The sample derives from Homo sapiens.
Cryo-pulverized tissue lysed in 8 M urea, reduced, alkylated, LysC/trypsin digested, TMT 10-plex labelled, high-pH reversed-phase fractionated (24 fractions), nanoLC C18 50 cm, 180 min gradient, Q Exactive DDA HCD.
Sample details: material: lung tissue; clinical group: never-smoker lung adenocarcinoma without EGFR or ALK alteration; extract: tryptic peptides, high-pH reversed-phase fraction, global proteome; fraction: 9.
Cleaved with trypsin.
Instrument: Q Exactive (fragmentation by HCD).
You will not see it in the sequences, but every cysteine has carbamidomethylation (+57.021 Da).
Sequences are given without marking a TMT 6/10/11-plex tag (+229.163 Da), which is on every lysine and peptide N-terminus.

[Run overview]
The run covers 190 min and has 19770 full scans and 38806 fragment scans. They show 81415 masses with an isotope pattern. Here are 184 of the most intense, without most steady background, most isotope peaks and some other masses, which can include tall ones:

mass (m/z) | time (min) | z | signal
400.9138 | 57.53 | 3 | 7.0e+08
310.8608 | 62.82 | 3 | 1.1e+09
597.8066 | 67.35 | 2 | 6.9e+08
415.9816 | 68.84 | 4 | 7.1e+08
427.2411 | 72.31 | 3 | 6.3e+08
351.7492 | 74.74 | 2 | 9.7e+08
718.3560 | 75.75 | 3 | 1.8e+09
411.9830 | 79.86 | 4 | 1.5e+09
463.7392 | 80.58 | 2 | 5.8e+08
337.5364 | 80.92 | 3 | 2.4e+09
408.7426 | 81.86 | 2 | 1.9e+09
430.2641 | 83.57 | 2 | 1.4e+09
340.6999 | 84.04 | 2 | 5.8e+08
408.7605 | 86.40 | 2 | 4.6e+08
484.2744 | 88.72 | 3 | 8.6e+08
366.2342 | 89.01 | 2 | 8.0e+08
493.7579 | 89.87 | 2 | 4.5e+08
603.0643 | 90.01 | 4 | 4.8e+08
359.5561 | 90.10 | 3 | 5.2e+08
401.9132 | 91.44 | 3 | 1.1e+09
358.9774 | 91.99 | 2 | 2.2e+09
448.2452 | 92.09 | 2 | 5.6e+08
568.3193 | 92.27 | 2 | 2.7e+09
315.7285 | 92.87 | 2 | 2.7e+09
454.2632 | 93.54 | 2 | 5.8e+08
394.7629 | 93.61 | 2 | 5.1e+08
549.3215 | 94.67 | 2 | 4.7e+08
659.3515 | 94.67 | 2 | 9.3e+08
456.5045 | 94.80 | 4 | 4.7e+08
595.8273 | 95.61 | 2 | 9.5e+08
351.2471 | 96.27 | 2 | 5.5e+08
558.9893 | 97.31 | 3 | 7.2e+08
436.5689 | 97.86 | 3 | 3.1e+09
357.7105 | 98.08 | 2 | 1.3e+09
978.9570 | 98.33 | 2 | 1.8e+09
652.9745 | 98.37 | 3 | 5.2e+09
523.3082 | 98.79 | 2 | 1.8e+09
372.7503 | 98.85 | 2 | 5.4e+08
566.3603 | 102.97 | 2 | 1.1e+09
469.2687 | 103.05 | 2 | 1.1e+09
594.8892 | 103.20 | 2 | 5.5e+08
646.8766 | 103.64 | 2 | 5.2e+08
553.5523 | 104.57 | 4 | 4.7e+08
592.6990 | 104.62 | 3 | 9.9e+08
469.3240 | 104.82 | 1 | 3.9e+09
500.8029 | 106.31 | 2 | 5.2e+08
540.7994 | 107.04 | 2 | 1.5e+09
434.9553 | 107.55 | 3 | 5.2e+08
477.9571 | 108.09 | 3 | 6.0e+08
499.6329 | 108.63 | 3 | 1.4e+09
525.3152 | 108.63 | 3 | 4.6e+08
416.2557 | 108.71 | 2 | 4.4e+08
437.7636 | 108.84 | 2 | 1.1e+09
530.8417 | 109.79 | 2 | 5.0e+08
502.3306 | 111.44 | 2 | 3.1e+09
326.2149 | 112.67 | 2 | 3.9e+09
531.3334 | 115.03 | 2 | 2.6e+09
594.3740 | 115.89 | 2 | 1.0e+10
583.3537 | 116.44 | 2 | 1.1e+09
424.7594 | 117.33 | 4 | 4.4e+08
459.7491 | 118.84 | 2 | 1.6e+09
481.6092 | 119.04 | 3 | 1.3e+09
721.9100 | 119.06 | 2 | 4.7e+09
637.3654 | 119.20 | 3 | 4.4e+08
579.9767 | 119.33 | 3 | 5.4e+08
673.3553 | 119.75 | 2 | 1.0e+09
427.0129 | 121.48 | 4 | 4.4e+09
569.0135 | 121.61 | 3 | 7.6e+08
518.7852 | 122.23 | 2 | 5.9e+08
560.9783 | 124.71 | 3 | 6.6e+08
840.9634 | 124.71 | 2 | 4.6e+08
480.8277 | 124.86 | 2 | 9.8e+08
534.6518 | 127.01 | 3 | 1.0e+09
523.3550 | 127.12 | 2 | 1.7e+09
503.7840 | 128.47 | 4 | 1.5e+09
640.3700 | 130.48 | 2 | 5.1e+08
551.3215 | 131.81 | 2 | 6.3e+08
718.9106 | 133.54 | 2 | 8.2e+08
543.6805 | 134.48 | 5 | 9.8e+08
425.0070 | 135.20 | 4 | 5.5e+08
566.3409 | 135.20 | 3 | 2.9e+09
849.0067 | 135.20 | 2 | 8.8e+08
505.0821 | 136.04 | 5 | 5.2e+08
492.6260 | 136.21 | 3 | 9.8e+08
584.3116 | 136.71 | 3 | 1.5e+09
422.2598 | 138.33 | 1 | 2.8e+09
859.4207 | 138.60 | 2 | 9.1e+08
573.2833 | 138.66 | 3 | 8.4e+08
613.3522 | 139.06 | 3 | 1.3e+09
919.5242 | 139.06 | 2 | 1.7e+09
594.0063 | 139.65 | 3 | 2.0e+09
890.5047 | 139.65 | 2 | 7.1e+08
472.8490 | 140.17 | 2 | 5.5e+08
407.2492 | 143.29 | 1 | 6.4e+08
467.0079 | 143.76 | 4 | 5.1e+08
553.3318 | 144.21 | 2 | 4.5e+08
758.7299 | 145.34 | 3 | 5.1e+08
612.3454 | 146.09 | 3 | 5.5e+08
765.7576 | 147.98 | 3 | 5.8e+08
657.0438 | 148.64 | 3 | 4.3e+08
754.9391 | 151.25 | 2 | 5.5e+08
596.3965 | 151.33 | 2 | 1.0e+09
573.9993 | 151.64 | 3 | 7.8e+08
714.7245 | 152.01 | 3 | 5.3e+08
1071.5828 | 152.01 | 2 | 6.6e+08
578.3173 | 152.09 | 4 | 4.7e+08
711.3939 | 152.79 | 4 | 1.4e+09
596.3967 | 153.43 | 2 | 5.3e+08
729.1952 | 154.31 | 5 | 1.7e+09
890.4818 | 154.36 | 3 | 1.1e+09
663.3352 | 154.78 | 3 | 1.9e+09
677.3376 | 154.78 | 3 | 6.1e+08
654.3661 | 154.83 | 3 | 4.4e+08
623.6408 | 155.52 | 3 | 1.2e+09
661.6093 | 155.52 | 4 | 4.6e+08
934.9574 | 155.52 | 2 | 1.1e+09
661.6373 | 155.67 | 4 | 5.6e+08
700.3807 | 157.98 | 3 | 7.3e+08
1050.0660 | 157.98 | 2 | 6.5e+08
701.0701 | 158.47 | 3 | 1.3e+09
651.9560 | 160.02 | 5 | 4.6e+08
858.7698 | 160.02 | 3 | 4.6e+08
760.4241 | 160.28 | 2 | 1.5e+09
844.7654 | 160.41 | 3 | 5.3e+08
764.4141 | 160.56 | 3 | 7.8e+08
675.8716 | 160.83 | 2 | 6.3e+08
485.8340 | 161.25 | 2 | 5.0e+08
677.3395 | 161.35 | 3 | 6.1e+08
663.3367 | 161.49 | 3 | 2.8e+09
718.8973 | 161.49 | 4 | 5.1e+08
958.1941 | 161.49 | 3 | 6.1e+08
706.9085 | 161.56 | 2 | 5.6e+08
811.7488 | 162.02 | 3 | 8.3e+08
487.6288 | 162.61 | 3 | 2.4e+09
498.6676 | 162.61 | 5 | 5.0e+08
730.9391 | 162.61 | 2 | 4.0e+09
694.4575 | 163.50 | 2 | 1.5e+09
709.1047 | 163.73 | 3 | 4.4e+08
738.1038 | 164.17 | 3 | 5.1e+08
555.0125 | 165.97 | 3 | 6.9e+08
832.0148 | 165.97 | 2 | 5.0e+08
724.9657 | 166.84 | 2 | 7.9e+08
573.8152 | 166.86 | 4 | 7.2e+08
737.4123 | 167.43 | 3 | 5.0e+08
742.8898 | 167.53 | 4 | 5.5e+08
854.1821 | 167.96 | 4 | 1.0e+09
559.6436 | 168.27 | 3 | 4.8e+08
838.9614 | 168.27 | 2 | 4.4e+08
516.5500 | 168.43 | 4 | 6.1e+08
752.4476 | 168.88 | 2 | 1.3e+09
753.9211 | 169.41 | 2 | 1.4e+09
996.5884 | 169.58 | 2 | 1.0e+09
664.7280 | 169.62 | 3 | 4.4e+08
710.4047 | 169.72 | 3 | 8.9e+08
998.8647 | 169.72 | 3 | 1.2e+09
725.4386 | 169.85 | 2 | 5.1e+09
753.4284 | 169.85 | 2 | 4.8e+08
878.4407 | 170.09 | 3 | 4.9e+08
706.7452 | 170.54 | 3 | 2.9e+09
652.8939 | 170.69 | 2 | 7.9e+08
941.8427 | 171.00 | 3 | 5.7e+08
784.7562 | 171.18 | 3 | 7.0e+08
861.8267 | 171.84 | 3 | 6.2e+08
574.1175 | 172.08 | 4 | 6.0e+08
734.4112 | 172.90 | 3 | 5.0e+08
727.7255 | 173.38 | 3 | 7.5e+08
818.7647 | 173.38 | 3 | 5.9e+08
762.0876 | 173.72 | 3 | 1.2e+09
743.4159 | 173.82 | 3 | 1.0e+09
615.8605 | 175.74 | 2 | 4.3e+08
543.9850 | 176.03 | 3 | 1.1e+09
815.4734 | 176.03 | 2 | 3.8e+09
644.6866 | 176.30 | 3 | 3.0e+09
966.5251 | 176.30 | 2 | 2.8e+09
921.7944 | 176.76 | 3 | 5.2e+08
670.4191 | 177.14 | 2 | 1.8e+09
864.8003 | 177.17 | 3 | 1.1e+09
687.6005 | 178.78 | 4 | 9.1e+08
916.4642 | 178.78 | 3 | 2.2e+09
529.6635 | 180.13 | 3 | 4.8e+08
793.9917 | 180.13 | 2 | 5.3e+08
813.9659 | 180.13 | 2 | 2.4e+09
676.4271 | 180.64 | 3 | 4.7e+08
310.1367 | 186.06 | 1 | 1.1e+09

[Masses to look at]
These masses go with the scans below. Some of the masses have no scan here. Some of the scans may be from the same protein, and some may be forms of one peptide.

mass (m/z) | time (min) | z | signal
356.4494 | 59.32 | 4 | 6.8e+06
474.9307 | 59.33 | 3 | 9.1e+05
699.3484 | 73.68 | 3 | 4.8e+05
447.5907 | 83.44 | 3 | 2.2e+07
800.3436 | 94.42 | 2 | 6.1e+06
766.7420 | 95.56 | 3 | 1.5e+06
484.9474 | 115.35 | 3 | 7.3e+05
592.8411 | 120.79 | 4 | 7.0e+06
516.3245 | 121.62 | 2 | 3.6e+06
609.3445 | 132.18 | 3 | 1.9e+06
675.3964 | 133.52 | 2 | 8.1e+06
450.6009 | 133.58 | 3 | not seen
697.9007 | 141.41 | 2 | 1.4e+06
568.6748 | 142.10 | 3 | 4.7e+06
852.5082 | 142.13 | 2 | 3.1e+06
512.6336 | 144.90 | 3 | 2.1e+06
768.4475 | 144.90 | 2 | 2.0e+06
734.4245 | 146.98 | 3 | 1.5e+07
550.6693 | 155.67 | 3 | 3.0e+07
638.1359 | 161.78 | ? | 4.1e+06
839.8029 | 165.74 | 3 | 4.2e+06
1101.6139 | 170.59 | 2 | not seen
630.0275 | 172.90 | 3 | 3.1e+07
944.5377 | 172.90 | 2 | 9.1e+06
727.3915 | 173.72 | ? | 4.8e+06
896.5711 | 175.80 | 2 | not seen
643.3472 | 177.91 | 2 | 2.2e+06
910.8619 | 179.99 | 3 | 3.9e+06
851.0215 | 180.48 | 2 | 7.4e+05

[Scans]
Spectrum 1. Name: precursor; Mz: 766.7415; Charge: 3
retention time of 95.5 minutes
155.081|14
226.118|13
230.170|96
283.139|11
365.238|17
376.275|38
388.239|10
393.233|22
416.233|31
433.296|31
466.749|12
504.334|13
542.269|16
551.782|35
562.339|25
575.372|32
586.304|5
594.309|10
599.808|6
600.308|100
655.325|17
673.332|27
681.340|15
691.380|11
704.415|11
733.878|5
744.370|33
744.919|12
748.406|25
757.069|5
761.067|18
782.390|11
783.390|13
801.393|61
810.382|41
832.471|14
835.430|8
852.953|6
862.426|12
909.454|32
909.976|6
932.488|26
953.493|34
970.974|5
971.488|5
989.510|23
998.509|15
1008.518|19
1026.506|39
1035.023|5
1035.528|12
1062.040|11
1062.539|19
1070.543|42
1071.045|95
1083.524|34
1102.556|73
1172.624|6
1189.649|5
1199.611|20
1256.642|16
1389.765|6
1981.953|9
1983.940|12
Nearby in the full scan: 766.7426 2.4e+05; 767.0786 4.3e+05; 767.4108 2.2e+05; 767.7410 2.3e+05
Best match: YSNSEVVTGSGRQEAQK
Match confidence: confident
Source protein: Cytoplasmic FMR1-interacting protein 1 (CYFIP1, Q7L576)
Fragment annotation: 230.17 cleaved tag; 365.24 a1; 376.28 y1; 393.23 b1; 504.33 y2; 575.37 y3; 594.31 b3; 681.34 b4; 704.42 y4; 733.88 b12^2; 744.92 y12^2; 761.07 prec-NH3^3; 782.39 a5; 810.38 b5; 832.47 y5; 852.95 y14^2; 862.43 b14^2; 909.45 b6; 909.98 y15^2; 953.49 y16^2; 1008.52 b7; 1172.62 y9-NH3; 1189.65 y9; 1389.77 y11

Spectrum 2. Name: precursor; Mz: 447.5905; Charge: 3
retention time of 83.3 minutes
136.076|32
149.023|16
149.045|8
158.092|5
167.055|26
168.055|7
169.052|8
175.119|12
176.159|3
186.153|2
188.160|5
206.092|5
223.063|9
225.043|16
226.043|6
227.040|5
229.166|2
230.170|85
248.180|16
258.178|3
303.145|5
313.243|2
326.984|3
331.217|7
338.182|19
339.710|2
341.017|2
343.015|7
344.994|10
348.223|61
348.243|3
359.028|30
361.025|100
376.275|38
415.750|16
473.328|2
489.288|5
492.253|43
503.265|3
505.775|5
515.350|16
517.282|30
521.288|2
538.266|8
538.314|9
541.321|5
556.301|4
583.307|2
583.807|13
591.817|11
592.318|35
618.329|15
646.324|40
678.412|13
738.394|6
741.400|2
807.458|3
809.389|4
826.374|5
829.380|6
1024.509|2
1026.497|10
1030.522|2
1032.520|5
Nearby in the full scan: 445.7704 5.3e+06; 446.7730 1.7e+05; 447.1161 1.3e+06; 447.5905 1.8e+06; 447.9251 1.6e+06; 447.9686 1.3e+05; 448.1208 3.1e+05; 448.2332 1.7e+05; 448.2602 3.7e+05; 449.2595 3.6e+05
Best match: TDAEYRK
Match confidence: probable
Source protein: Cytoplasmic FMR1-interacting protein 1 (CYFIP1, Q7L576)
Fragment annotation: 136.08 imm. Y; 230.17 cleaved tag; 258.18 y2-NH3^2; 331.22 b1; 339.71 y3-NH3^2; 348.22 y3^2; 376.28 y1; 489.29 a3; 505.78 y6^2; 515.35 y2-NH3; 517.28 b3; 618.33 a4; 646.32 b4; 678.41 y3-NH3; 807.46 y4-NH3; 809.39 b5

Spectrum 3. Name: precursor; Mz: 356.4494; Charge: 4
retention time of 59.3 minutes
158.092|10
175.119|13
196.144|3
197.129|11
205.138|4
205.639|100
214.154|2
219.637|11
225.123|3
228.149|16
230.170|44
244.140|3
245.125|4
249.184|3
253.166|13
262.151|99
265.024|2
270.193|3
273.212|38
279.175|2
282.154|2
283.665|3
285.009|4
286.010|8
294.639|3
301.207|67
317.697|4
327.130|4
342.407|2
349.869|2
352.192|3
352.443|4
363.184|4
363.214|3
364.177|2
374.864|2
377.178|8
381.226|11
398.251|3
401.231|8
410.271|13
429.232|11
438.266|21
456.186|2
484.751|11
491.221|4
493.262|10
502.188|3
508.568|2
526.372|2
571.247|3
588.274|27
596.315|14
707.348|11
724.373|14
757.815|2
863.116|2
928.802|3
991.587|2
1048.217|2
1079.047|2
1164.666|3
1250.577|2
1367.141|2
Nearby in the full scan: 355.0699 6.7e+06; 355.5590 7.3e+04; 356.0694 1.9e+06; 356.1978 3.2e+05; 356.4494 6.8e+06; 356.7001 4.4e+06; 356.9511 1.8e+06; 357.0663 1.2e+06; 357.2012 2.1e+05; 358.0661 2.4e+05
Best match: AHQLRPNDSR
Match confidence: confident
Source protein: Cell division cycle protein 23 homolog (CDC23, Q9UJX2)
Fragment annotation: 158.09 y1-NH3; 175.12 y1; 219.64 b2^2; 230.17 cleaved tag; 244.14 y2-H2O; 245.13 y2-NH3; 262.15 y2; 270.19 int(LR); 273.21 a1; 279.18 b5^3; 283.67 b3^2; 294.64 y5^2; 301.21 b1; 327.13 int(PND); 352.19 prec-NH3^4; 352.44 prec-NH3^4 iso1; 364.18 y6-NH3^2; 374.86 y9^3; 377.18 y3; 398.25 int(QLR); 410.27 a2; 429.23 y7^2; 438.27 b2; 484.75 y8-NH3^2; 491.22 y4; 493.26 y8^2; 571.25 y5-NH3; 588.27 y5

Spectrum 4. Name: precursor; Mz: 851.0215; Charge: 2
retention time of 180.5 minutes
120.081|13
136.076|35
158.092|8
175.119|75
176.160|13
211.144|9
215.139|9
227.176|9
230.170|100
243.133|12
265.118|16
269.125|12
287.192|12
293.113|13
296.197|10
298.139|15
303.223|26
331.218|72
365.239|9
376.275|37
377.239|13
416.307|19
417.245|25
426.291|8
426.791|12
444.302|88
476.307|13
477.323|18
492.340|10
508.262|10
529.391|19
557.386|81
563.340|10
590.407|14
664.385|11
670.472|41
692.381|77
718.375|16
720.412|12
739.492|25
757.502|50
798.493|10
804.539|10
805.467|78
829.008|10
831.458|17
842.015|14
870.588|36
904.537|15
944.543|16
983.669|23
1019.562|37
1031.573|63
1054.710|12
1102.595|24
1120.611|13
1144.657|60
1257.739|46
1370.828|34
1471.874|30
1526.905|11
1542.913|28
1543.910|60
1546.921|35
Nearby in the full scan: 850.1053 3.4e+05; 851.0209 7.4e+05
Best match: TLLLSLLATEIER
Match confidence: confident
Source protein: Phosphatidylinositol 4-kinase alpha (PI4KA, P42356)
Fragment annotation: 158.09 y1-NH3; 175.12 y1; 215.14 int(EI-CO); 227.18 int(LL); 230.17 cleaved tag; 243.13 int(EI); 303.22 a1; 331.22 b1; 416.31 a2; 417.25 y3; 426.29 b2-H2O; 444.30 b2; 529.39 a3; 557.39 b3; 670.47 b4; 718.38 y6; 739.49 b5-H2O; 757.50 b5; 831.46 y7; 842.02 prec-H2O^2; 870.59 b6; 944.54 y8; 983.67 b7; 1031.57 y9; 1054.71 b8; 1144.66 y10; 1257.74 y11; 1370.83 y12

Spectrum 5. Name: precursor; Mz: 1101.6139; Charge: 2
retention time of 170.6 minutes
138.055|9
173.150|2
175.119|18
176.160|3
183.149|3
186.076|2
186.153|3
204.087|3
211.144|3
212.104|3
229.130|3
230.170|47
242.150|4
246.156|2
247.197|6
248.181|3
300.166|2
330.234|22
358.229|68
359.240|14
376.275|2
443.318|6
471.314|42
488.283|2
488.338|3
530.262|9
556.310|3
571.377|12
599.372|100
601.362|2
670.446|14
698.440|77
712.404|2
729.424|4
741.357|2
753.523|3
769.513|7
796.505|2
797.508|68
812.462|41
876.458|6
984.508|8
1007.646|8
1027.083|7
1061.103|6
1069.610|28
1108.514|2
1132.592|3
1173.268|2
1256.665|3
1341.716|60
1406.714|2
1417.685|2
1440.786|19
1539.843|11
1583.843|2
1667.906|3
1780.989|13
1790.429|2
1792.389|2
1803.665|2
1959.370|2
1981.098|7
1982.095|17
Best match: QLQVVPLFGDM[Oxidation]QIELAR
Match confidence: confident
Source protein: Cytoplasmic FMR1-interacting protein 1 (CYFIP1, Q7L576) (or a close relative)
Fragment annotation: 175.12 y1; 183.15 int(PL-CO); 211.14 int(PL); 229.13 y2-NH3; 230.17 cleaved tag; 242.15 int(LQ); 246.16 y2; 330.23 a1; 358.23 b1; 359.24 y3; 443.32 a2; 471.31 b2; 488.28 y4; 530.26 int(PLFGD); 571.38 a3; 599.37 b3; 601.36 y5; 670.45 a4; 698.44 b4; 712.40 y6-NH3; 729.42 y6; 769.51 a5; 797.51 b5; 812.46 y7-CH4SO; 876.46 y7; 984.51 y9-CH4SO; 1007.65 b7; 1069.61 prec-CH4SO^2; 1341.72 y12-CH4SO; 1440.79 y13-CH4SO; 1583.84 b12-H2O; 1667.91 y15-CH4SO; 1780.99 y16-CH4SO

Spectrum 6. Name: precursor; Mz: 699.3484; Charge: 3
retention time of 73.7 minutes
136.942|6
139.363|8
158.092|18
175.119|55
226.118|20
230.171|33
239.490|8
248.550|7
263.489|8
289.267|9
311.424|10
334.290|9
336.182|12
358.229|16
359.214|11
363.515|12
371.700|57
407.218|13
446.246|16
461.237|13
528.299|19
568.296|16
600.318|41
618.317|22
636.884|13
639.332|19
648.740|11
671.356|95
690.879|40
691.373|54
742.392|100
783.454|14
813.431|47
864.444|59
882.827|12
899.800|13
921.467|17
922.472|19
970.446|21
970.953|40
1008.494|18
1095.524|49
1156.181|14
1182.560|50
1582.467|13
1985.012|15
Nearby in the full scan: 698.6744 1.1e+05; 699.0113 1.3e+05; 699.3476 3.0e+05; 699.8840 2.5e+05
Best match: ESPGAAATSSSGPQAQQHR
Match confidence: confident
Source protein: 7SK snRNA methylphosphate capping enzyme (MEPCE, Q7L2J0)
Fragment annotation: 158.09 y1-NH3; 175.12 y1; 226.12 int(PQ); 230.17 cleaved tag; 359.21 b1; 446.25 b2; 461.24 y8^2; 568.30 y4; 600.32 b4; 639.33 y5; 671.36 b5; 742.39 b6; 813.43 b7; 864.44 y7; 921.47 y8; 922.47 y8 iso1; 1008.49 y9; 1095.52 y10; 1182.56 y11

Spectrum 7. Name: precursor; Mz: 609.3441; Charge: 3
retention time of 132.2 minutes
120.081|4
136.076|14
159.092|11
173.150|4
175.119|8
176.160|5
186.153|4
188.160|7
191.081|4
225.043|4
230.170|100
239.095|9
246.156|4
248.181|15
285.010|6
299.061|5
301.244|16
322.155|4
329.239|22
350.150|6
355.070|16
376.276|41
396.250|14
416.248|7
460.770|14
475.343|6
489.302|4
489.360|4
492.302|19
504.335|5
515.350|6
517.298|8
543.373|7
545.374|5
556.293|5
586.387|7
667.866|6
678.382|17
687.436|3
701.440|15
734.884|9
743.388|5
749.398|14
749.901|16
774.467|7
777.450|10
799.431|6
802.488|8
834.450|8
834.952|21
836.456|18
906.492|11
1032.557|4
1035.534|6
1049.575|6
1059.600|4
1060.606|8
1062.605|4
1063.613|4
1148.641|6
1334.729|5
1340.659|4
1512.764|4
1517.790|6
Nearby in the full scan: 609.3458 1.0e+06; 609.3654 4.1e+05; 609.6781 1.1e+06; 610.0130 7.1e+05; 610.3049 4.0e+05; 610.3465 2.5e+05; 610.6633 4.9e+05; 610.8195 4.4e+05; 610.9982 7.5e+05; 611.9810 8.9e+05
Best match: VYWVEESTARK
Match confidence: confident
Source protein: Phosphatidylinositol 4-kinase alpha (PI4KA, P42356)
Fragment annotation: 136.08 imm. Y; 159.09 imm. W; 230.17 cleaved tag; 301.24 a1; 329.24 b1; 376.28 y1; 396.25 y5^2; 460.77 y6^2; 492.30 b2; 515.35 y2-NH3; 586.39 y3-NH3; 667.87 y9^2; 678.38 b3; 687.44 y4-NH3; 749.40 y10^2; 749.90 y10^2 iso1; 774.47 y5-NH3; 777.45 b4; 906.49 b5; 1032.56 y7-NH3; 1035.53 b6; 1049.58 y7; 1148.64 y8; 1334.73 y9

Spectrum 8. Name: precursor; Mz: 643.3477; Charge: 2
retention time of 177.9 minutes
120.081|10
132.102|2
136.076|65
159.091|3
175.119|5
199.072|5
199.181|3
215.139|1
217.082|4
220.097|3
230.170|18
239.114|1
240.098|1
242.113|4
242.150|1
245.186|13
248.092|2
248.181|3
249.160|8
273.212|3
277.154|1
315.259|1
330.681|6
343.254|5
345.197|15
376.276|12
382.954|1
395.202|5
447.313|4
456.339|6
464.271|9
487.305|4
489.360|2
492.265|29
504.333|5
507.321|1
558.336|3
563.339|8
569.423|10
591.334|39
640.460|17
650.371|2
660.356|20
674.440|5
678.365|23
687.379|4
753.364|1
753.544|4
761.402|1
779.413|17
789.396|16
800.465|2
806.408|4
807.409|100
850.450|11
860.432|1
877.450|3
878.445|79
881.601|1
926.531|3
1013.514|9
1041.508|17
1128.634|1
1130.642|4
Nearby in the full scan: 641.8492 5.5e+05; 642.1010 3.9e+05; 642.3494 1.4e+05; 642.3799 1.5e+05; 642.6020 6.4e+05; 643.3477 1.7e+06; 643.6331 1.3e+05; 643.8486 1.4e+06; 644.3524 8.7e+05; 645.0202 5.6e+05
Best match: DFVSEAYLI
Match confidence: likely
Other candidates: DFVSEAYLL (unlikely)
These differ only by I and L, which have the same mass.
Source protein: Cytoplasmic FMR1-interacting protein 1 (CYFIP1, Q7L576) (or a close relative)
Fragment annotation (first sequence): 120.08 imm. F; 132.10 y1; 136.08 imm. Y; 199.07 int(SE-H2O); 217.08 int(SE); 230.17 cleaved tag; 245.19 y2; 249.16 int(YL-CO); 277.15 int(YL); 345.20 b1; 464.27 a2; 492.27 b2; 563.34 a3; 591.33 b3; 650.37 a4; 660.36 b4-H2O; 678.37 b4; 779.41 a5; 789.40 b5-H2O; 807.41 b5; 850.45 a6; 860.43 b6-H2O; 878.45 b6; 1013.51 a7; 1041.51 b7

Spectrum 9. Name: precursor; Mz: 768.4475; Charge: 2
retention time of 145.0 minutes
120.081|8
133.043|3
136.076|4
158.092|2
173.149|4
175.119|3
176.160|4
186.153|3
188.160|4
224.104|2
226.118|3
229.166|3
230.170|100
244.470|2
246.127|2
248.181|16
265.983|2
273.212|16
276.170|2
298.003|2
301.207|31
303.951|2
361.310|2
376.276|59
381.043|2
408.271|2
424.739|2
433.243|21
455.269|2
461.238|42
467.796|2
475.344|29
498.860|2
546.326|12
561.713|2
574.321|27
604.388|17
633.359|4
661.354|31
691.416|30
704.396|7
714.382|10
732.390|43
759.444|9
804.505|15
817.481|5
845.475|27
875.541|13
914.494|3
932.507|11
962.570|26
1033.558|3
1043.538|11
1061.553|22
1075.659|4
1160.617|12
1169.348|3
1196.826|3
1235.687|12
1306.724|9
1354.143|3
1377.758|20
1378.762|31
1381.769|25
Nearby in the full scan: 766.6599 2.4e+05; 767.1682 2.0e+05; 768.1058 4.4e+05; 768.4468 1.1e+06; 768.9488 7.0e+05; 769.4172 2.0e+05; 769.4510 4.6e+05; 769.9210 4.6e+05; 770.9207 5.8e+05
Best match: ACLSALSEVK
Match confidence: confident
Source protein: Phosphatidylinositol 4-kinase alpha (PI4KA, P42356)
Fragment annotation: 133.04 imm. C(cam); 230.17 cleaved tag; 273.21 a1; 301.21 b1; 376.28 y1; 433.24 a2; 461.24 b2; 475.34 y2; 546.33 a3; 574.32 b3; 604.39 y3; 633.36 a4; 661.35 b4; 691.42 y4; 704.40 a5; 714.38 b5-H2O; 732.39 b5; 759.44 prec-H2O^2; 804.51 y5; 817.48 a6; 845.48 b6; 875.54 y6; 914.49 b7-H2O; 932.51 b7; 962.57 y7; 1033.56 a8; 1043.54 b8-H2O; 1061.55 b8; 1075.66 y8; 1160.62 b9; 1235.69 y9

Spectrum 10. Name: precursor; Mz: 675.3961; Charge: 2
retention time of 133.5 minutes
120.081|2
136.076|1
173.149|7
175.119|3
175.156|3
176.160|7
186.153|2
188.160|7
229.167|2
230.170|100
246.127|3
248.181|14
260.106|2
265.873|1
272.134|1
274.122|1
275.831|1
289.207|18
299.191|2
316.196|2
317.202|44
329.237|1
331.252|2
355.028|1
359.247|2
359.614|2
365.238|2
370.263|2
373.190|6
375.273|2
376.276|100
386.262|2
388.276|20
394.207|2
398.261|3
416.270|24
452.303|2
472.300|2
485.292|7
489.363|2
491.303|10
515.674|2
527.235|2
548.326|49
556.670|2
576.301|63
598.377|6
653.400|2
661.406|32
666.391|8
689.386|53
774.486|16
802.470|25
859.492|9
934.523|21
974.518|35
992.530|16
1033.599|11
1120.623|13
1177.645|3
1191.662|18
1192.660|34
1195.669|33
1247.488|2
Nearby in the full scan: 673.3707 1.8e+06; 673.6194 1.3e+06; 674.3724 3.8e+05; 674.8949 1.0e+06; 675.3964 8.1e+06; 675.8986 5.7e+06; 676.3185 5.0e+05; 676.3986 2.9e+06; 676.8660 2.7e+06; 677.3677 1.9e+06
Best match: SVCLIGDK
Match confidence: confident
Source protein: SWI/SNF-related matrix-associated actin-dependent regulator of chromatin subfamily A member 5 (SMARCA5, O60264)
Fragment annotation: 230.17 cleaved tag; 246.13 int(CL-CO); 260.11 int(VC); 274.12 int(CL); 289.21 a1; 317.20 b1; 359.25 y1-NH3; 373.19 int(VCL); 376.28 y1; 388.28 a2; 398.26 b2-H2O; 416.27 b2; 491.30 y2; 548.33 y3; 576.30 b3; 661.41 y4; 666.39 prec-H2O^2; 689.39 b4; 774.49 y5; 802.47 b5; 859.49 b6; 934.52 y6; 974.52 b7; 1033.60 y7

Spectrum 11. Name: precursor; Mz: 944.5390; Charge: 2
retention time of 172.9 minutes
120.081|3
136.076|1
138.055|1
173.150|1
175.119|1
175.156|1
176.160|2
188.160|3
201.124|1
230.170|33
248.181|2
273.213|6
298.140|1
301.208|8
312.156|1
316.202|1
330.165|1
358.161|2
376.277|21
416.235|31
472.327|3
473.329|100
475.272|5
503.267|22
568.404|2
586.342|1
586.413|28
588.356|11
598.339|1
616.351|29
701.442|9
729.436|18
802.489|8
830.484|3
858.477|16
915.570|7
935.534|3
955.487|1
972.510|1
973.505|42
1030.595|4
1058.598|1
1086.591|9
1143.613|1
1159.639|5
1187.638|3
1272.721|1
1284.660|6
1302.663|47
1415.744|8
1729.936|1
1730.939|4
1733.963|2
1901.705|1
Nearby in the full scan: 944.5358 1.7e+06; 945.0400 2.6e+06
Best match: ADSLLEDITDIPK
Match confidence: confident
Source protein: Fermitin family homolog 1 (FERMT1, Q9BQL6)
Fragment annotation: 201.12 int(SL); 230.17 cleaved tag; 273.21 a1; 301.21 b1; 312.16 int(DIT-H2O); 330.17 int(DIT); 358.16 int(LED); 376.28 y1; 416.24 b2; 473.33 y2; 475.27 a3; 503.27 b3; 568.40 y3-H2O; 586.41 y3; 588.36 a4; 598.34 b4-H2O; 616.35 b4; 701.44 y4; 729.44 b5; 802.49 y5; 830.48 a6; 858.48 b6; 915.57 y6; 935.53 prec-H2O^2; 955.49 b7-H2O; 973.51 b7; 1030.60 y7; 1058.60 a8; 1086.59 b8; 1159.64 y8; 1187.64 b9; 1272.72 y9; 1284.66 b10-H2O; 1302.66 b10; 1415.74 b11

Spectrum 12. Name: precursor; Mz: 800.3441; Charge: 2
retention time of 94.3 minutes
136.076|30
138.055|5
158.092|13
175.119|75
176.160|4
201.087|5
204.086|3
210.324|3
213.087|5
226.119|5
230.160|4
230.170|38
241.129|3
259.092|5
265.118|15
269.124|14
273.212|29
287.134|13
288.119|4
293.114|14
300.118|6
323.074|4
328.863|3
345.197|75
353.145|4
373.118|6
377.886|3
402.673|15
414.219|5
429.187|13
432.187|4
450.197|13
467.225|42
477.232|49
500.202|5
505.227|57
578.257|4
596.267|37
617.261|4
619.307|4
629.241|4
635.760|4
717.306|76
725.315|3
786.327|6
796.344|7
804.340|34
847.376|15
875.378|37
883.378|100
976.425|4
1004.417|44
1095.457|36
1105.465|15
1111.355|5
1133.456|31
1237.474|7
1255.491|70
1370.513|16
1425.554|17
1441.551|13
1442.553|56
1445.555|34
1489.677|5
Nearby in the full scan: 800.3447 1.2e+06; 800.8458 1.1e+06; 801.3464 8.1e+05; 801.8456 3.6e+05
Best match: DCPDSAEEYER
Match confidence: confident
Source protein: Cytoplasmic FMR1-interacting protein 1 (CYFIP1, Q7L576)
Fragment annotation: 136.08 imm. Y; 158.09 y1-NH3; 175.12 y1; 201.09 int(AE); 213.09 int(PD); 230.17 cleaved tag; 259.09 int(EE); 265.12 int(EY-CO); 287.13 y2-NH3; 288.12 int(SAE); 293.11 int(EY); 300.12 int(PDS); 345.20 b1; 373.12 int(CPD); 450.20 y3-NH3; 467.23 y3; 477.23 a2; 500.20 int(PDSAE); 505.23 b2; 578.26 y4-H2O; 596.27 y4; 629.24 int(PDSAEE); 717.31 b4; 725.32 y5; 786.33 b5-H2O; 796.34 y6; 804.34 b5; 847.38 a6; 875.38 b6; 883.38 y7; 976.43 a7; 1004.42 b7; 1095.46 y9; 1105.47 a8; 1133.46 b8; 1237.47 y10-H2O; 1255.49 y10; 1425.55 b10

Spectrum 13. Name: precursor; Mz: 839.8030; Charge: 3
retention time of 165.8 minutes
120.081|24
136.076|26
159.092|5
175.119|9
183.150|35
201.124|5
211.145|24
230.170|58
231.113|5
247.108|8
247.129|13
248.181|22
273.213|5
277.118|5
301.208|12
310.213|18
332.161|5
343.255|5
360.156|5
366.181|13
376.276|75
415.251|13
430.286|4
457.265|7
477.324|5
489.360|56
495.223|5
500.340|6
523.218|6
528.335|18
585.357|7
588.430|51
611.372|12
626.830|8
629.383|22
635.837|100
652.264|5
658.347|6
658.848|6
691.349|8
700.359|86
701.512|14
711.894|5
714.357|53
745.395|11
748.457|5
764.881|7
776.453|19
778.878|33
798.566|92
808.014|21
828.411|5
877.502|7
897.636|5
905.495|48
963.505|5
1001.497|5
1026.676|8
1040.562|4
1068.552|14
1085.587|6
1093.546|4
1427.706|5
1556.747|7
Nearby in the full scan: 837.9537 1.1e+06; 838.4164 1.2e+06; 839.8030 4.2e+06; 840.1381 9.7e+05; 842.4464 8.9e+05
Best match: ANITFEYM[Oxidation]FEEVPIVIK
Match confidence: probable
Source protein: Eukaryotic translation initiation factor 3 subunit H (EIF3H, O15372)
Fragment annotation: 120.08 imm. F; 136.08 imm. Y; 183.15 int(PI-CO); 211.15 int(PI); 230.17 cleaved tag; 273.21 a1; 277.12 int(FE); 301.21 b1; 310.21 int(VPI); 376.28 y1; 415.25 b2; 489.36 y2; 500.34 a3; 528.34 b3; 588.43 y3; 611.37 b4-H2O; 629.38 b4; 701.51 y4; 748.46 a5; 776.45 b5; 798.57 y5; 877.50 a6; 897.64 y6; 905.50 b6; 1026.68 y7; 1040.56 a7; 1068.55 b7; 1427.71 b10-CH4SO; 1556.75 b11-CH4SO

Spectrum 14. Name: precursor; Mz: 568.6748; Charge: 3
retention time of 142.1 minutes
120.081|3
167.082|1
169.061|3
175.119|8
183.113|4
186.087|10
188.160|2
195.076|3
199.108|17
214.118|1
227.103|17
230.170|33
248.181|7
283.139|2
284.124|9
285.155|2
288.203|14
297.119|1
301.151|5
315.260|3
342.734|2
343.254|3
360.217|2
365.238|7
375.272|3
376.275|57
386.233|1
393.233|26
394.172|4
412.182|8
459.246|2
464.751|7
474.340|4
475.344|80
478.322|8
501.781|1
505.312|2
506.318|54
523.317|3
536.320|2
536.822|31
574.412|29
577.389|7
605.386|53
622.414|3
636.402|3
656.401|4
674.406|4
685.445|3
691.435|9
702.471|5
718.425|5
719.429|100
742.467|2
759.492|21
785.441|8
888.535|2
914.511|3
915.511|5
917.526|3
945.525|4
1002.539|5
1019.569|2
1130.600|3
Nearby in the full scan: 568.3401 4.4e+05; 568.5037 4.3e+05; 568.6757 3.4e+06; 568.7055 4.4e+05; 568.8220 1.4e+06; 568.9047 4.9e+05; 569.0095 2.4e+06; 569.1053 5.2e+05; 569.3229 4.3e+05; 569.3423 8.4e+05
Best match: YLVNPEGQVVK
Match confidence: confident
Source protein: Probable glutathione peroxidase 8 (GPX8, Q8TED1)
Fragment annotation: 186.09 int(GQ); 199.11 int(PE-CO); 214.12 int(VN); 227.10 int(PE); 230.17 cleaved tag; 284.12 int(PEG); 285.16 int(GQV); 365.24 a1; 376.28 y1; 393.23 b1; 412.18 int(PEGQ); 475.34 y2; 478.32 a2; 506.32 b2; 574.41 y3; 577.39 a3; 605.39 b3; 656.40 y10^2; 685.45 y4-NH3; 691.44 a4; 702.47 y4; 719.43 b4; 742.47 y5-NH3; 759.49 y5; 888.54 y6; 917.53 a6; 945.53 b6; 1002.54 b7; 1130.60 b8

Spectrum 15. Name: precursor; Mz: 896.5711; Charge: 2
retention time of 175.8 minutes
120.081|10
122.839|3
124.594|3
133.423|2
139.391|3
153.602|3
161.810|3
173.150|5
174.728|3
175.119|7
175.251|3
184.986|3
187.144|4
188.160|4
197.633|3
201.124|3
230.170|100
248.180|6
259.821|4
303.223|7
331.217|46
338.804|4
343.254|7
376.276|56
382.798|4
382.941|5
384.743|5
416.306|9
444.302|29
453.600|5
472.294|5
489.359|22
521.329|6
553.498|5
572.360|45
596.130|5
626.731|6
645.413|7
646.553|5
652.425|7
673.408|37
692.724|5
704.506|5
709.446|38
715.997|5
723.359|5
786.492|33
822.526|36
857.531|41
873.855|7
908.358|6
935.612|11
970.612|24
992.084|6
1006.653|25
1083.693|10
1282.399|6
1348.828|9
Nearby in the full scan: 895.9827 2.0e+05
Best match: TLQTIALLGYLK
Match confidence: confident
Source protein: a variant or close relative of SWI/SNF-related matrix-associated actin-dependent regulator of chromatin subfamily A member 5 (SMARCA5, O60264)
Fragment annotation: 230.17 cleaved tag; 303.22 a1; 331.22 b1; 376.28 y1; 416.31 a2; 444.30 b2; 489.36 y2; 572.36 b3; 645.41 a4; 652.43 y3; 673.41 b4; 709.45 y4; 786.49 b5; 822.53 y5; 857.53 b6; 935.61 y6; 970.61 b7; 1006.65 y7; 1083.69 b8; 1348.83 y10

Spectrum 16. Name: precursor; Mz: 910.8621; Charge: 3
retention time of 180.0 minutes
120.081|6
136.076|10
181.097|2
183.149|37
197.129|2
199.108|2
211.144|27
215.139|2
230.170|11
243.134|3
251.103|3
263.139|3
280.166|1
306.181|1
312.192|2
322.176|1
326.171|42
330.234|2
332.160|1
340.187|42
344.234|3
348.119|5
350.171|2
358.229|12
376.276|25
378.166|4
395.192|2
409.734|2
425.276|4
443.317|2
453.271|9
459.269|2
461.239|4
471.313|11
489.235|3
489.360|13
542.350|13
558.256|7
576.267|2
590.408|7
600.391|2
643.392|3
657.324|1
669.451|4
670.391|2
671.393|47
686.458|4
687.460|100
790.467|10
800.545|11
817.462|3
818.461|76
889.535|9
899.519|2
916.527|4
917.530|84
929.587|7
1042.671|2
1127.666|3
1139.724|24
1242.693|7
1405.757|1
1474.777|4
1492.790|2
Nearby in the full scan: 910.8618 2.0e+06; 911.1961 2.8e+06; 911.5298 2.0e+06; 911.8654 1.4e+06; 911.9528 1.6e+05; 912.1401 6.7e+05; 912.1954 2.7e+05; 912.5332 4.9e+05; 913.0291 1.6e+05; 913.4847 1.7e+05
Best match: QLAEFVPLDYSVPIEIPTIK
Match confidence: confident
Source protein: Large ribosomal subunit protein mL65 (MRPS30, Q9NP92)
Fragment annotation: 120.08 imm. F; 136.08 imm. Y; 181.10 int(PT-H2O); 183.15 int(PL-CO); 197.13 int(VP); 199.11 int(PT); 211.14 int(PL); 215.14 int(TI); 230.17 cleaved tag; 243.13 int(IE); 251.10 int(YS); 312.19 int(IPT); 322.18 int(PIE-H2O); 326.17 int(PLD); 330.23 a1; 332.16 int(YSV-H2O); 340.19 int(PIE); 344.23 y4^2; 350.17 int(YSV); 358.23 b1; 376.28 y1; 425.28 int(IPTI); 443.32 a2; 453.27 int(PIEI); 461.24 int(LAEF); 471.31 b2; 489.24 int(PLDY); 489.36 y2; 542.35 b3; 576.27 int(PLDYS); 590.41 y3; 669.45 y4-H2O; 671.39 b4; 687.46 y4; 790.47 a5; 800.55 y5; 818.46 b5; 889.54 a6; 899.52 b6-H2O; 917.53 b6; 929.59 y6; 1042.67 y7; 1127.67 b8; 1139.72 y8; 1242.69 b9; 1405.76 b10; 1474.78 b11-H2O; 1492.79 b11

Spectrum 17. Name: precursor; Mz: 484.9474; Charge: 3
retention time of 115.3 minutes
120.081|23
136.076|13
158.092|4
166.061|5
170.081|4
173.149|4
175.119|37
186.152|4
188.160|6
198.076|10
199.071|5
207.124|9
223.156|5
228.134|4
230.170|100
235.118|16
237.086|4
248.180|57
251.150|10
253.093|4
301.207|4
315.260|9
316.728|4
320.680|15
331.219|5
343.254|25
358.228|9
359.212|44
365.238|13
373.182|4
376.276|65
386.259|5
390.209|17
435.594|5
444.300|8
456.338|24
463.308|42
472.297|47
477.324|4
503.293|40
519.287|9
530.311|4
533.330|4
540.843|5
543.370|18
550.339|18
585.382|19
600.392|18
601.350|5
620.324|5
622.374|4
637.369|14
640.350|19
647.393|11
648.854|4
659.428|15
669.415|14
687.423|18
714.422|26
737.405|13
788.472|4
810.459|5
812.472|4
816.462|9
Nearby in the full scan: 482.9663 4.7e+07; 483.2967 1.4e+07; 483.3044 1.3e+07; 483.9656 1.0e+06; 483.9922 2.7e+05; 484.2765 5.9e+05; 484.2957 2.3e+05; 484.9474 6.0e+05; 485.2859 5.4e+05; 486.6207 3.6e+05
Best match: LLSGSESSSK
Match confidence: confident
Source protein: Protein FAM133B (FAM133B, Q5BKY9)
Fragment annotation: 230.17 cleaved tag; 315.26 a1; 343.25 b1; 376.28 y1; 456.34 b2; 463.31 y2; 543.37 b3; 550.34 y3; 600.39 b4; 637.37 y4; 659.43 a5; 669.42 b5-H2O; 687.42 b5; 788.47 a6; 816.46 b6

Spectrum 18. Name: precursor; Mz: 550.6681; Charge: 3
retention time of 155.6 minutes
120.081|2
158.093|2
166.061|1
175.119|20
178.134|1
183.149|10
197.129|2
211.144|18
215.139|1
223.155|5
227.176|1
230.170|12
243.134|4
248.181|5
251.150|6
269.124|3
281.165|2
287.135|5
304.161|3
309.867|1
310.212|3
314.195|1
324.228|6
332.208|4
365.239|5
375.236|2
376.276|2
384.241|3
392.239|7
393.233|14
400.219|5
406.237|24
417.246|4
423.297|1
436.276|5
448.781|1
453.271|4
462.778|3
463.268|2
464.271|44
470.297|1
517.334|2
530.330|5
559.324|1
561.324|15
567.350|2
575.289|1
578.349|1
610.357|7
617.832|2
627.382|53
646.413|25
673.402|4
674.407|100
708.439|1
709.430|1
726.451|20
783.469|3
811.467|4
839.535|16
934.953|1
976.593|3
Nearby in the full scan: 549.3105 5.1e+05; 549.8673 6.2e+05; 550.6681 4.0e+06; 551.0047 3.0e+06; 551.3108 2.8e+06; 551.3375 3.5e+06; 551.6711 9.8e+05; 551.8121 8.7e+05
Best match: YAPLHLVPLIER
Match confidence: confident
Source protein: Cytoplasmic FMR1-interacting protein 1 (CYFIP1, Q7L576) (or a close relative)
Fragment annotation: 158.09 y1-NH3; 175.12 y1; 183.15 int(PL-CO); 197.13 int(VP); 211.14 int(PL); 215.14 int(IE-CO); 223.16 int(LH-CO); 227.18 int(LI); 230.17 cleaved tag; 243.13 int(IE); 251.15 int(LH); 287.14 y2-NH3; 304.16 y2; 310.21 int(LVP); 314.20 y5^2; 324.23 int(PLI); 365.24 a1; 393.23 b1; 400.22 y3-NH3; 406.24 b5^2; 417.25 y3; 423.30 int(LVPL); 436.28 a2; 453.27 int(PLIE); 462.78 b6^2; 464.27 b2; 530.33 y4; 561.32 b3; 610.36 y5-NH3; 627.38 y5; 646.41 a4; 674.41 b4; 708.44 y6-H2O; 709.43 y6-NH3; 726.45 y6; 783.47 a5; 811.47 b5; 839.54 y7; 976.59 y8

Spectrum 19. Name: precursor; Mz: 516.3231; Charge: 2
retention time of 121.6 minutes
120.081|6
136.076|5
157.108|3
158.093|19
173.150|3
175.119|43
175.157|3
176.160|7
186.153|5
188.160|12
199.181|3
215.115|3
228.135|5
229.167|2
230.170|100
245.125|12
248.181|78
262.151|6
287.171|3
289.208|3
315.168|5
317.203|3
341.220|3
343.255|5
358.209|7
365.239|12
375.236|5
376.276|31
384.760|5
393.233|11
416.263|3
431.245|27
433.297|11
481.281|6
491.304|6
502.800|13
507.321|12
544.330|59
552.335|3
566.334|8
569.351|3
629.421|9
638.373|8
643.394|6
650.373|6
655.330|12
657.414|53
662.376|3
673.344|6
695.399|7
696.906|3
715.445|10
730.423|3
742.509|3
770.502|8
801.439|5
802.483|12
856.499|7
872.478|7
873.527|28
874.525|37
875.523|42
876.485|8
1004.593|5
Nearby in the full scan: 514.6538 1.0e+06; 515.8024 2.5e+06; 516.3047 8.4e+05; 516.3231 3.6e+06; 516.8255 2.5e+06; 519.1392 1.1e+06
Best match: SGGLLLSR
Match confidence: confident
Source protein: Tensin-4 (TNS4, Q8IZW8)
Fragment annotation: 157.11 y1-H2O; 158.09 y1-NH3; 175.12 y1; 228.14 int(GGL); 230.17 cleaved tag; 245.13 y2-NH3; 262.15 y2; 289.21 a1; 317.20 b1; 341.22 int(GGLL); 358.21 y3-NH3; 375.24 y3; 431.25 b3; 507.32 prec-H2O^2; 544.33 b4; 629.42 a5; 657.41 b5; 715.45 y7; 770.50 b6

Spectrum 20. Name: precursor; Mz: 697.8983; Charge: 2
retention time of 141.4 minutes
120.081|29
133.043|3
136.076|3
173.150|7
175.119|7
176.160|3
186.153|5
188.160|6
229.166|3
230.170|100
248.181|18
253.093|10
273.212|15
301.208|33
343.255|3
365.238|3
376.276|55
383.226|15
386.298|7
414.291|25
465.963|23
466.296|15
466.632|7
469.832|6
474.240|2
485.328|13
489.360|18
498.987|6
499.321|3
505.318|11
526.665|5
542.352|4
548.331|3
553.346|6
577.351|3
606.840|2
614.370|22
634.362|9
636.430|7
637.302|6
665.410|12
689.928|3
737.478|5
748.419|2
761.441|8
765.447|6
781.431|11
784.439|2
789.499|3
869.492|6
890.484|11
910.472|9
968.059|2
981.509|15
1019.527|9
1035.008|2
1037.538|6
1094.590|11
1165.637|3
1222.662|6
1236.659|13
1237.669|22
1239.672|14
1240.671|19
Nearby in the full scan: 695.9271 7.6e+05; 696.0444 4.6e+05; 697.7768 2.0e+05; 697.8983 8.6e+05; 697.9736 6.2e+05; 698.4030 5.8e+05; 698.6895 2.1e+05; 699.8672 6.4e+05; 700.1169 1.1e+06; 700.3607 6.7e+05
Best match: ALAEFEEK
Match confidence: confident
Source protein: Protein FAM133B (FAM133B, Q5BKY9) (or a close relative)
Fragment annotation: 120.08 imm. F; 230.17 cleaved tag; 273.21 a1; 301.21 b1; 376.28 y1; 386.30 a2; 414.29 b2; 485.33 b3; 505.32 y2; 614.37 b4; 634.36 y3; 761.44 b5; 781.43 y4; 890.48 b6; 910.47 y5; 981.51 y6; 1019.53 b7; 1094.59 y7

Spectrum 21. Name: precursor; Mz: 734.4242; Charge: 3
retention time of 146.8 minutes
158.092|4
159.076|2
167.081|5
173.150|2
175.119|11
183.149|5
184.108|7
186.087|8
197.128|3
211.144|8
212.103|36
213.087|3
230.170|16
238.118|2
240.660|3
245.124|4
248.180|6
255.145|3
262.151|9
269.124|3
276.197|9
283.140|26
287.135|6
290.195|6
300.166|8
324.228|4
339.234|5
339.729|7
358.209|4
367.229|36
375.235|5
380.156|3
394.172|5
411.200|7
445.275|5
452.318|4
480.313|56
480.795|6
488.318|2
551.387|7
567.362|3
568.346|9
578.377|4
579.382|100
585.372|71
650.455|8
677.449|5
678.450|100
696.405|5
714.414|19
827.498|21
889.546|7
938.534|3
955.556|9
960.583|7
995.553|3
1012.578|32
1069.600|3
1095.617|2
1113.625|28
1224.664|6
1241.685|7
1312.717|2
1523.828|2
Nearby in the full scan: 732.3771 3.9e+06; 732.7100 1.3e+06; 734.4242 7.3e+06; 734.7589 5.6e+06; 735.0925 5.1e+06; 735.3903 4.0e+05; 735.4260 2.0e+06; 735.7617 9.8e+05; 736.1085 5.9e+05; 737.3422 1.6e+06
Best match: HLVVPNAQTGQLEPLLSR
Match confidence: confident
Source protein: Proline dehydrogenase 1, mitochondrial (PRODH, O43272)
Fragment annotation: 158.09 y1-NH3; 159.08 int(TG); 175.12 y1; 183.15 int(PL-CO); 184.11 int(PN-CO); 186.09 int(NA); 197.13 int(VP); 211.14 int(PL); 212.10 int(PN); 230.17 cleaved tag; 240.66 b2^2; 245.12 y2-NH3; 262.15 y2; 269.12 int(QTG-H2O); 283.14 int(PNA); 287.14 int(QTG); 290.20 b3^2; 324.23 int(PLL); 339.23 a1; 339.73 b4^2; 358.21 y3-NH3; 367.23 b1; 375.24 y3; 411.20 int(PNAQ); 445.28 b6^2; 452.32 a2; 480.31 b2; 480.80 b7^2; 488.32 y4; 551.39 a3; 567.36 y5-H2O; 568.35 y5-NH3; 579.38 b3; 585.37 y5; 650.46 a4; 678.45 b4; 696.41 y6-H2O; 714.41 y6; 827.50 y7; 889.55 b6; 938.53 y8-NH3; 955.56 y8; 960.58 b7; 995.55 y9-NH3; 1012.58 y9; 1095.62 y10-H2O; 1113.63 y10; 1224.66 y11-NH3; 1241.69 y11; 1312.72 y12; 1523.83 y14

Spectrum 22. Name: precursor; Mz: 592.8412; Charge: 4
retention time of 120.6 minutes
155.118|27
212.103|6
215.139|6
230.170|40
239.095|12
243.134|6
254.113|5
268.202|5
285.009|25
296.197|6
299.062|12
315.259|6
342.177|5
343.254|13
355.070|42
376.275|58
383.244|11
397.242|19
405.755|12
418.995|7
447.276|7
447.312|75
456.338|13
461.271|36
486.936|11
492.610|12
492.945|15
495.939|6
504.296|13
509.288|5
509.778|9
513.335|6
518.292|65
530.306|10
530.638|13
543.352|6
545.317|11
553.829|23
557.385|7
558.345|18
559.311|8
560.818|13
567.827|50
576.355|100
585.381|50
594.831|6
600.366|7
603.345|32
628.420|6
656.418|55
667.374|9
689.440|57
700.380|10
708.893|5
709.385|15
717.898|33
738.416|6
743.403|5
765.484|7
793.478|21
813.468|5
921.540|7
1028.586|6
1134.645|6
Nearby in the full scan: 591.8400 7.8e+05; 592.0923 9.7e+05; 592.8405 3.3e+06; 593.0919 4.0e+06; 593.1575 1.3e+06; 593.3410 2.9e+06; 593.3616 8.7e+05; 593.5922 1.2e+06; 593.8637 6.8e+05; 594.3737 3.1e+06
Best match: ILEAHQNVAQM[Oxidation]PLVEAK isolated at M+3
Match confidence: probable
Other candidates: ILEAHQNVAQMP[Oxidation]LVEAK isolated at M+3 (unlikely)
The peaks do not settle the modification site.
Source protein: Fermitin family homolog 1 (FERMT1, Q9BQL6)
Fragment annotation (first sequence): 215.14 int(LE-CO); 230.17 cleaved tag; 243.13 int(LE); 315.26 a1; 342.18 int(QNV); 343.25 b1; 376.28 y1; 397.24 b5^2; 447.31 y2; 456.34 b2; 461.27 b6^2; 509.29 b7-H2O^2; 509.78 b7-NH3^2; 518.29 b7^2; 557.39 a3; 558.35 y3-H2O; 559.31 b8-NH3^2; 567.83 b8^2; 576.36 y3; 585.38 b3; 594.83 b9-NH3^2; 603.35 b9^2; 628.42 a4; 656.42 b4; 667.37 b10^2; 765.48 a5; 793.48 b5; 921.54 b6; 1134.65 b8

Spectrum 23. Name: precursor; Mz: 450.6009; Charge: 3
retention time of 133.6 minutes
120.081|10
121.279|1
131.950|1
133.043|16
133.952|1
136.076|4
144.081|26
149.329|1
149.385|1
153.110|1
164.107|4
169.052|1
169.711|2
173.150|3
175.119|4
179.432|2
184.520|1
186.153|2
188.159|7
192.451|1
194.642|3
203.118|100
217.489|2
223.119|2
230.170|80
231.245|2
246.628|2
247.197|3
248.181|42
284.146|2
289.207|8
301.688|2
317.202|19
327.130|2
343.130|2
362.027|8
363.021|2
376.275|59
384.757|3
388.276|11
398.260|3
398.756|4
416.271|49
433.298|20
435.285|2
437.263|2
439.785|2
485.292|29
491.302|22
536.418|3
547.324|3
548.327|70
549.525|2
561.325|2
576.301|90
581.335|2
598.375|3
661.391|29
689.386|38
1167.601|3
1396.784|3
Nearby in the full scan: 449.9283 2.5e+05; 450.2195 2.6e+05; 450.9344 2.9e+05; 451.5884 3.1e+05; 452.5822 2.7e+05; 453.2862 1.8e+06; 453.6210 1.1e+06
Same neutral mass as scan 10, in a different charge state and at about the same time. The peaks in common include that scan's b1, b2, b3, b4, y1, y2 and y3.
Best match: SVCLIGDK
Match confidence: confident
Source protein: SWI/SNF-related matrix-associated actin-dependent regulator of chromatin subfamily A member 5 (SMARCA5, O60264)
Fragment annotation: 133.04 imm. C(cam); 230.17 cleaved tag; 289.21 a1; 317.20 b1; 376.28 y1; 388.28 a2; 398.26 b2-H2O; 416.27 b2; 491.30 y2; 548.33 y3; 576.30 b3; 661.39 a4; 689.39 b4

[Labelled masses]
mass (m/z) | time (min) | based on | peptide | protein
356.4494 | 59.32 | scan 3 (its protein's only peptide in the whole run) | AHQLRPNDSR | CDC23 (rests on one peptide)
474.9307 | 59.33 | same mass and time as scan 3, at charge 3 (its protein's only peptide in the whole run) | AHQLRPNDSR | CDC23 (rests on one peptide)
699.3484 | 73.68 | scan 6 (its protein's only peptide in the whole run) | ESPGAAATSSSGPQAQQHR | MEPCE (rests on one peptide)
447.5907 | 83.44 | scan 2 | TDAEYRK | CYFIP1
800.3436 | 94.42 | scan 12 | DCPDSAEEYER | CYFIP1
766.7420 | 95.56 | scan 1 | YSNSEVVTGSGRQEAQK | CYFIP1
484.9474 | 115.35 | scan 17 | LLSGSESSSK | FAM133B
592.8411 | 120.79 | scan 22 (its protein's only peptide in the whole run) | ILEAHQNVAQM[Oxidation]PLVEAK isolated at M+3 (site uncertain) | FERMT1 (rests on one peptide)
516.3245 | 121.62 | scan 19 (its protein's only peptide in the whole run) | SGGLLLSR | TNS4 (rests on one peptide)
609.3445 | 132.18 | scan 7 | VYWVEESTARK | PI4KA
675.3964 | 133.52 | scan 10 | SVCLIGDK | SMARCA5
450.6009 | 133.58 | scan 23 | SVCLIGDK | SMARCA5
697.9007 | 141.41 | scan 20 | ALAEFEEK | FAM133B (or a close relative)
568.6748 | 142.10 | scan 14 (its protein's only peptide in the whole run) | YLVNPEGQVVK | GPX8 (rests on one peptide)
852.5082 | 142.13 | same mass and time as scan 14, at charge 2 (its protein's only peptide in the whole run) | YLVNPEGQVVK | GPX8 (rests on one peptide)
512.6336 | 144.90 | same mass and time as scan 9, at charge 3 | ACLSALSEVK | PI4KA
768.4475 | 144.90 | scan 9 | ACLSALSEVK | PI4KA
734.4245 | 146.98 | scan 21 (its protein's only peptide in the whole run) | HLVVPNAQTGQLEPLLSR | PRODH (rests on one peptide)
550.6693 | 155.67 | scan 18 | YAPLHLVPLIER | CYFIP1 (or a close relative)
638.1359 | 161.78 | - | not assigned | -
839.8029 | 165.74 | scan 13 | ANITFEYM[Oxidation]FEEVPIVIK | EIF3H
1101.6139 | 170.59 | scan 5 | QLQVVPLFGDM[Oxidation]QIELAR | CYFIP1 (or a close relative)
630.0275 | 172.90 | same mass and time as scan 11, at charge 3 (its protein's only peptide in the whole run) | ADSLLEDITDIPK | FERMT1 (rests on one peptide)
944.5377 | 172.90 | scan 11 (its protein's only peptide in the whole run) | ADSLLEDITDIPK | FERMT1 (rests on one peptide)
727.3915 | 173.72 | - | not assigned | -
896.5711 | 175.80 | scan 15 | TLQTIALLGYLK | a variant or close relative of SMARCA5
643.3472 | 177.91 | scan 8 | DFVSEAYLI (I or L uncertain) | CYFIP1 (or a close relative)
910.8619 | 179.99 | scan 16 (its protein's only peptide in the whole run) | QLAEFVPLDYSVPIEIPTIK | MRPS30 (rests on one peptide)
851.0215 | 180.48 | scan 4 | TLLLSLLATEIER | PI4KA

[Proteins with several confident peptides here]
- Scans 1, 2, 5, 8, 12 and 18: 6 peptides of Cytoplasmic FMR1-interacting protein 1 (CYFIP1, Q7L576). These scans cover residues 151-159, 301-317, 366-389, 427-437 and 1054-1065 of its 1253 residues. 3 of the peptides could also come from a close relative.
- Scans 4, 7 and 9: 3 peptides of Phosphatidylinositol 4-kinase alpha (PI4KA, P42356). These scans cover residues 110-120, 1490-1502 and 1760-1769 of its 2102 residues.
- Scans 10, 15 and 23: 2 peptides of SWI/SNF-related matrix-associated actin-dependent regulator of chromatin subfamily A member 5 (SMARCA5, O60264) or of its close relatives.
- Scans 11 and 22: 2 peptides of Fermitin family homolog 1 (FERMT1, Q9BQL6). These scans cover residues 359-371 and 536-552 of its 677 residues.
- Scans 17 and 20: 2 peptides of Protein FAM133B (FAM133B, Q5BKY9). These scans cover residues 57-64 and 80-89 of its 247 residues. 1 of the peptides could also come from a close relative.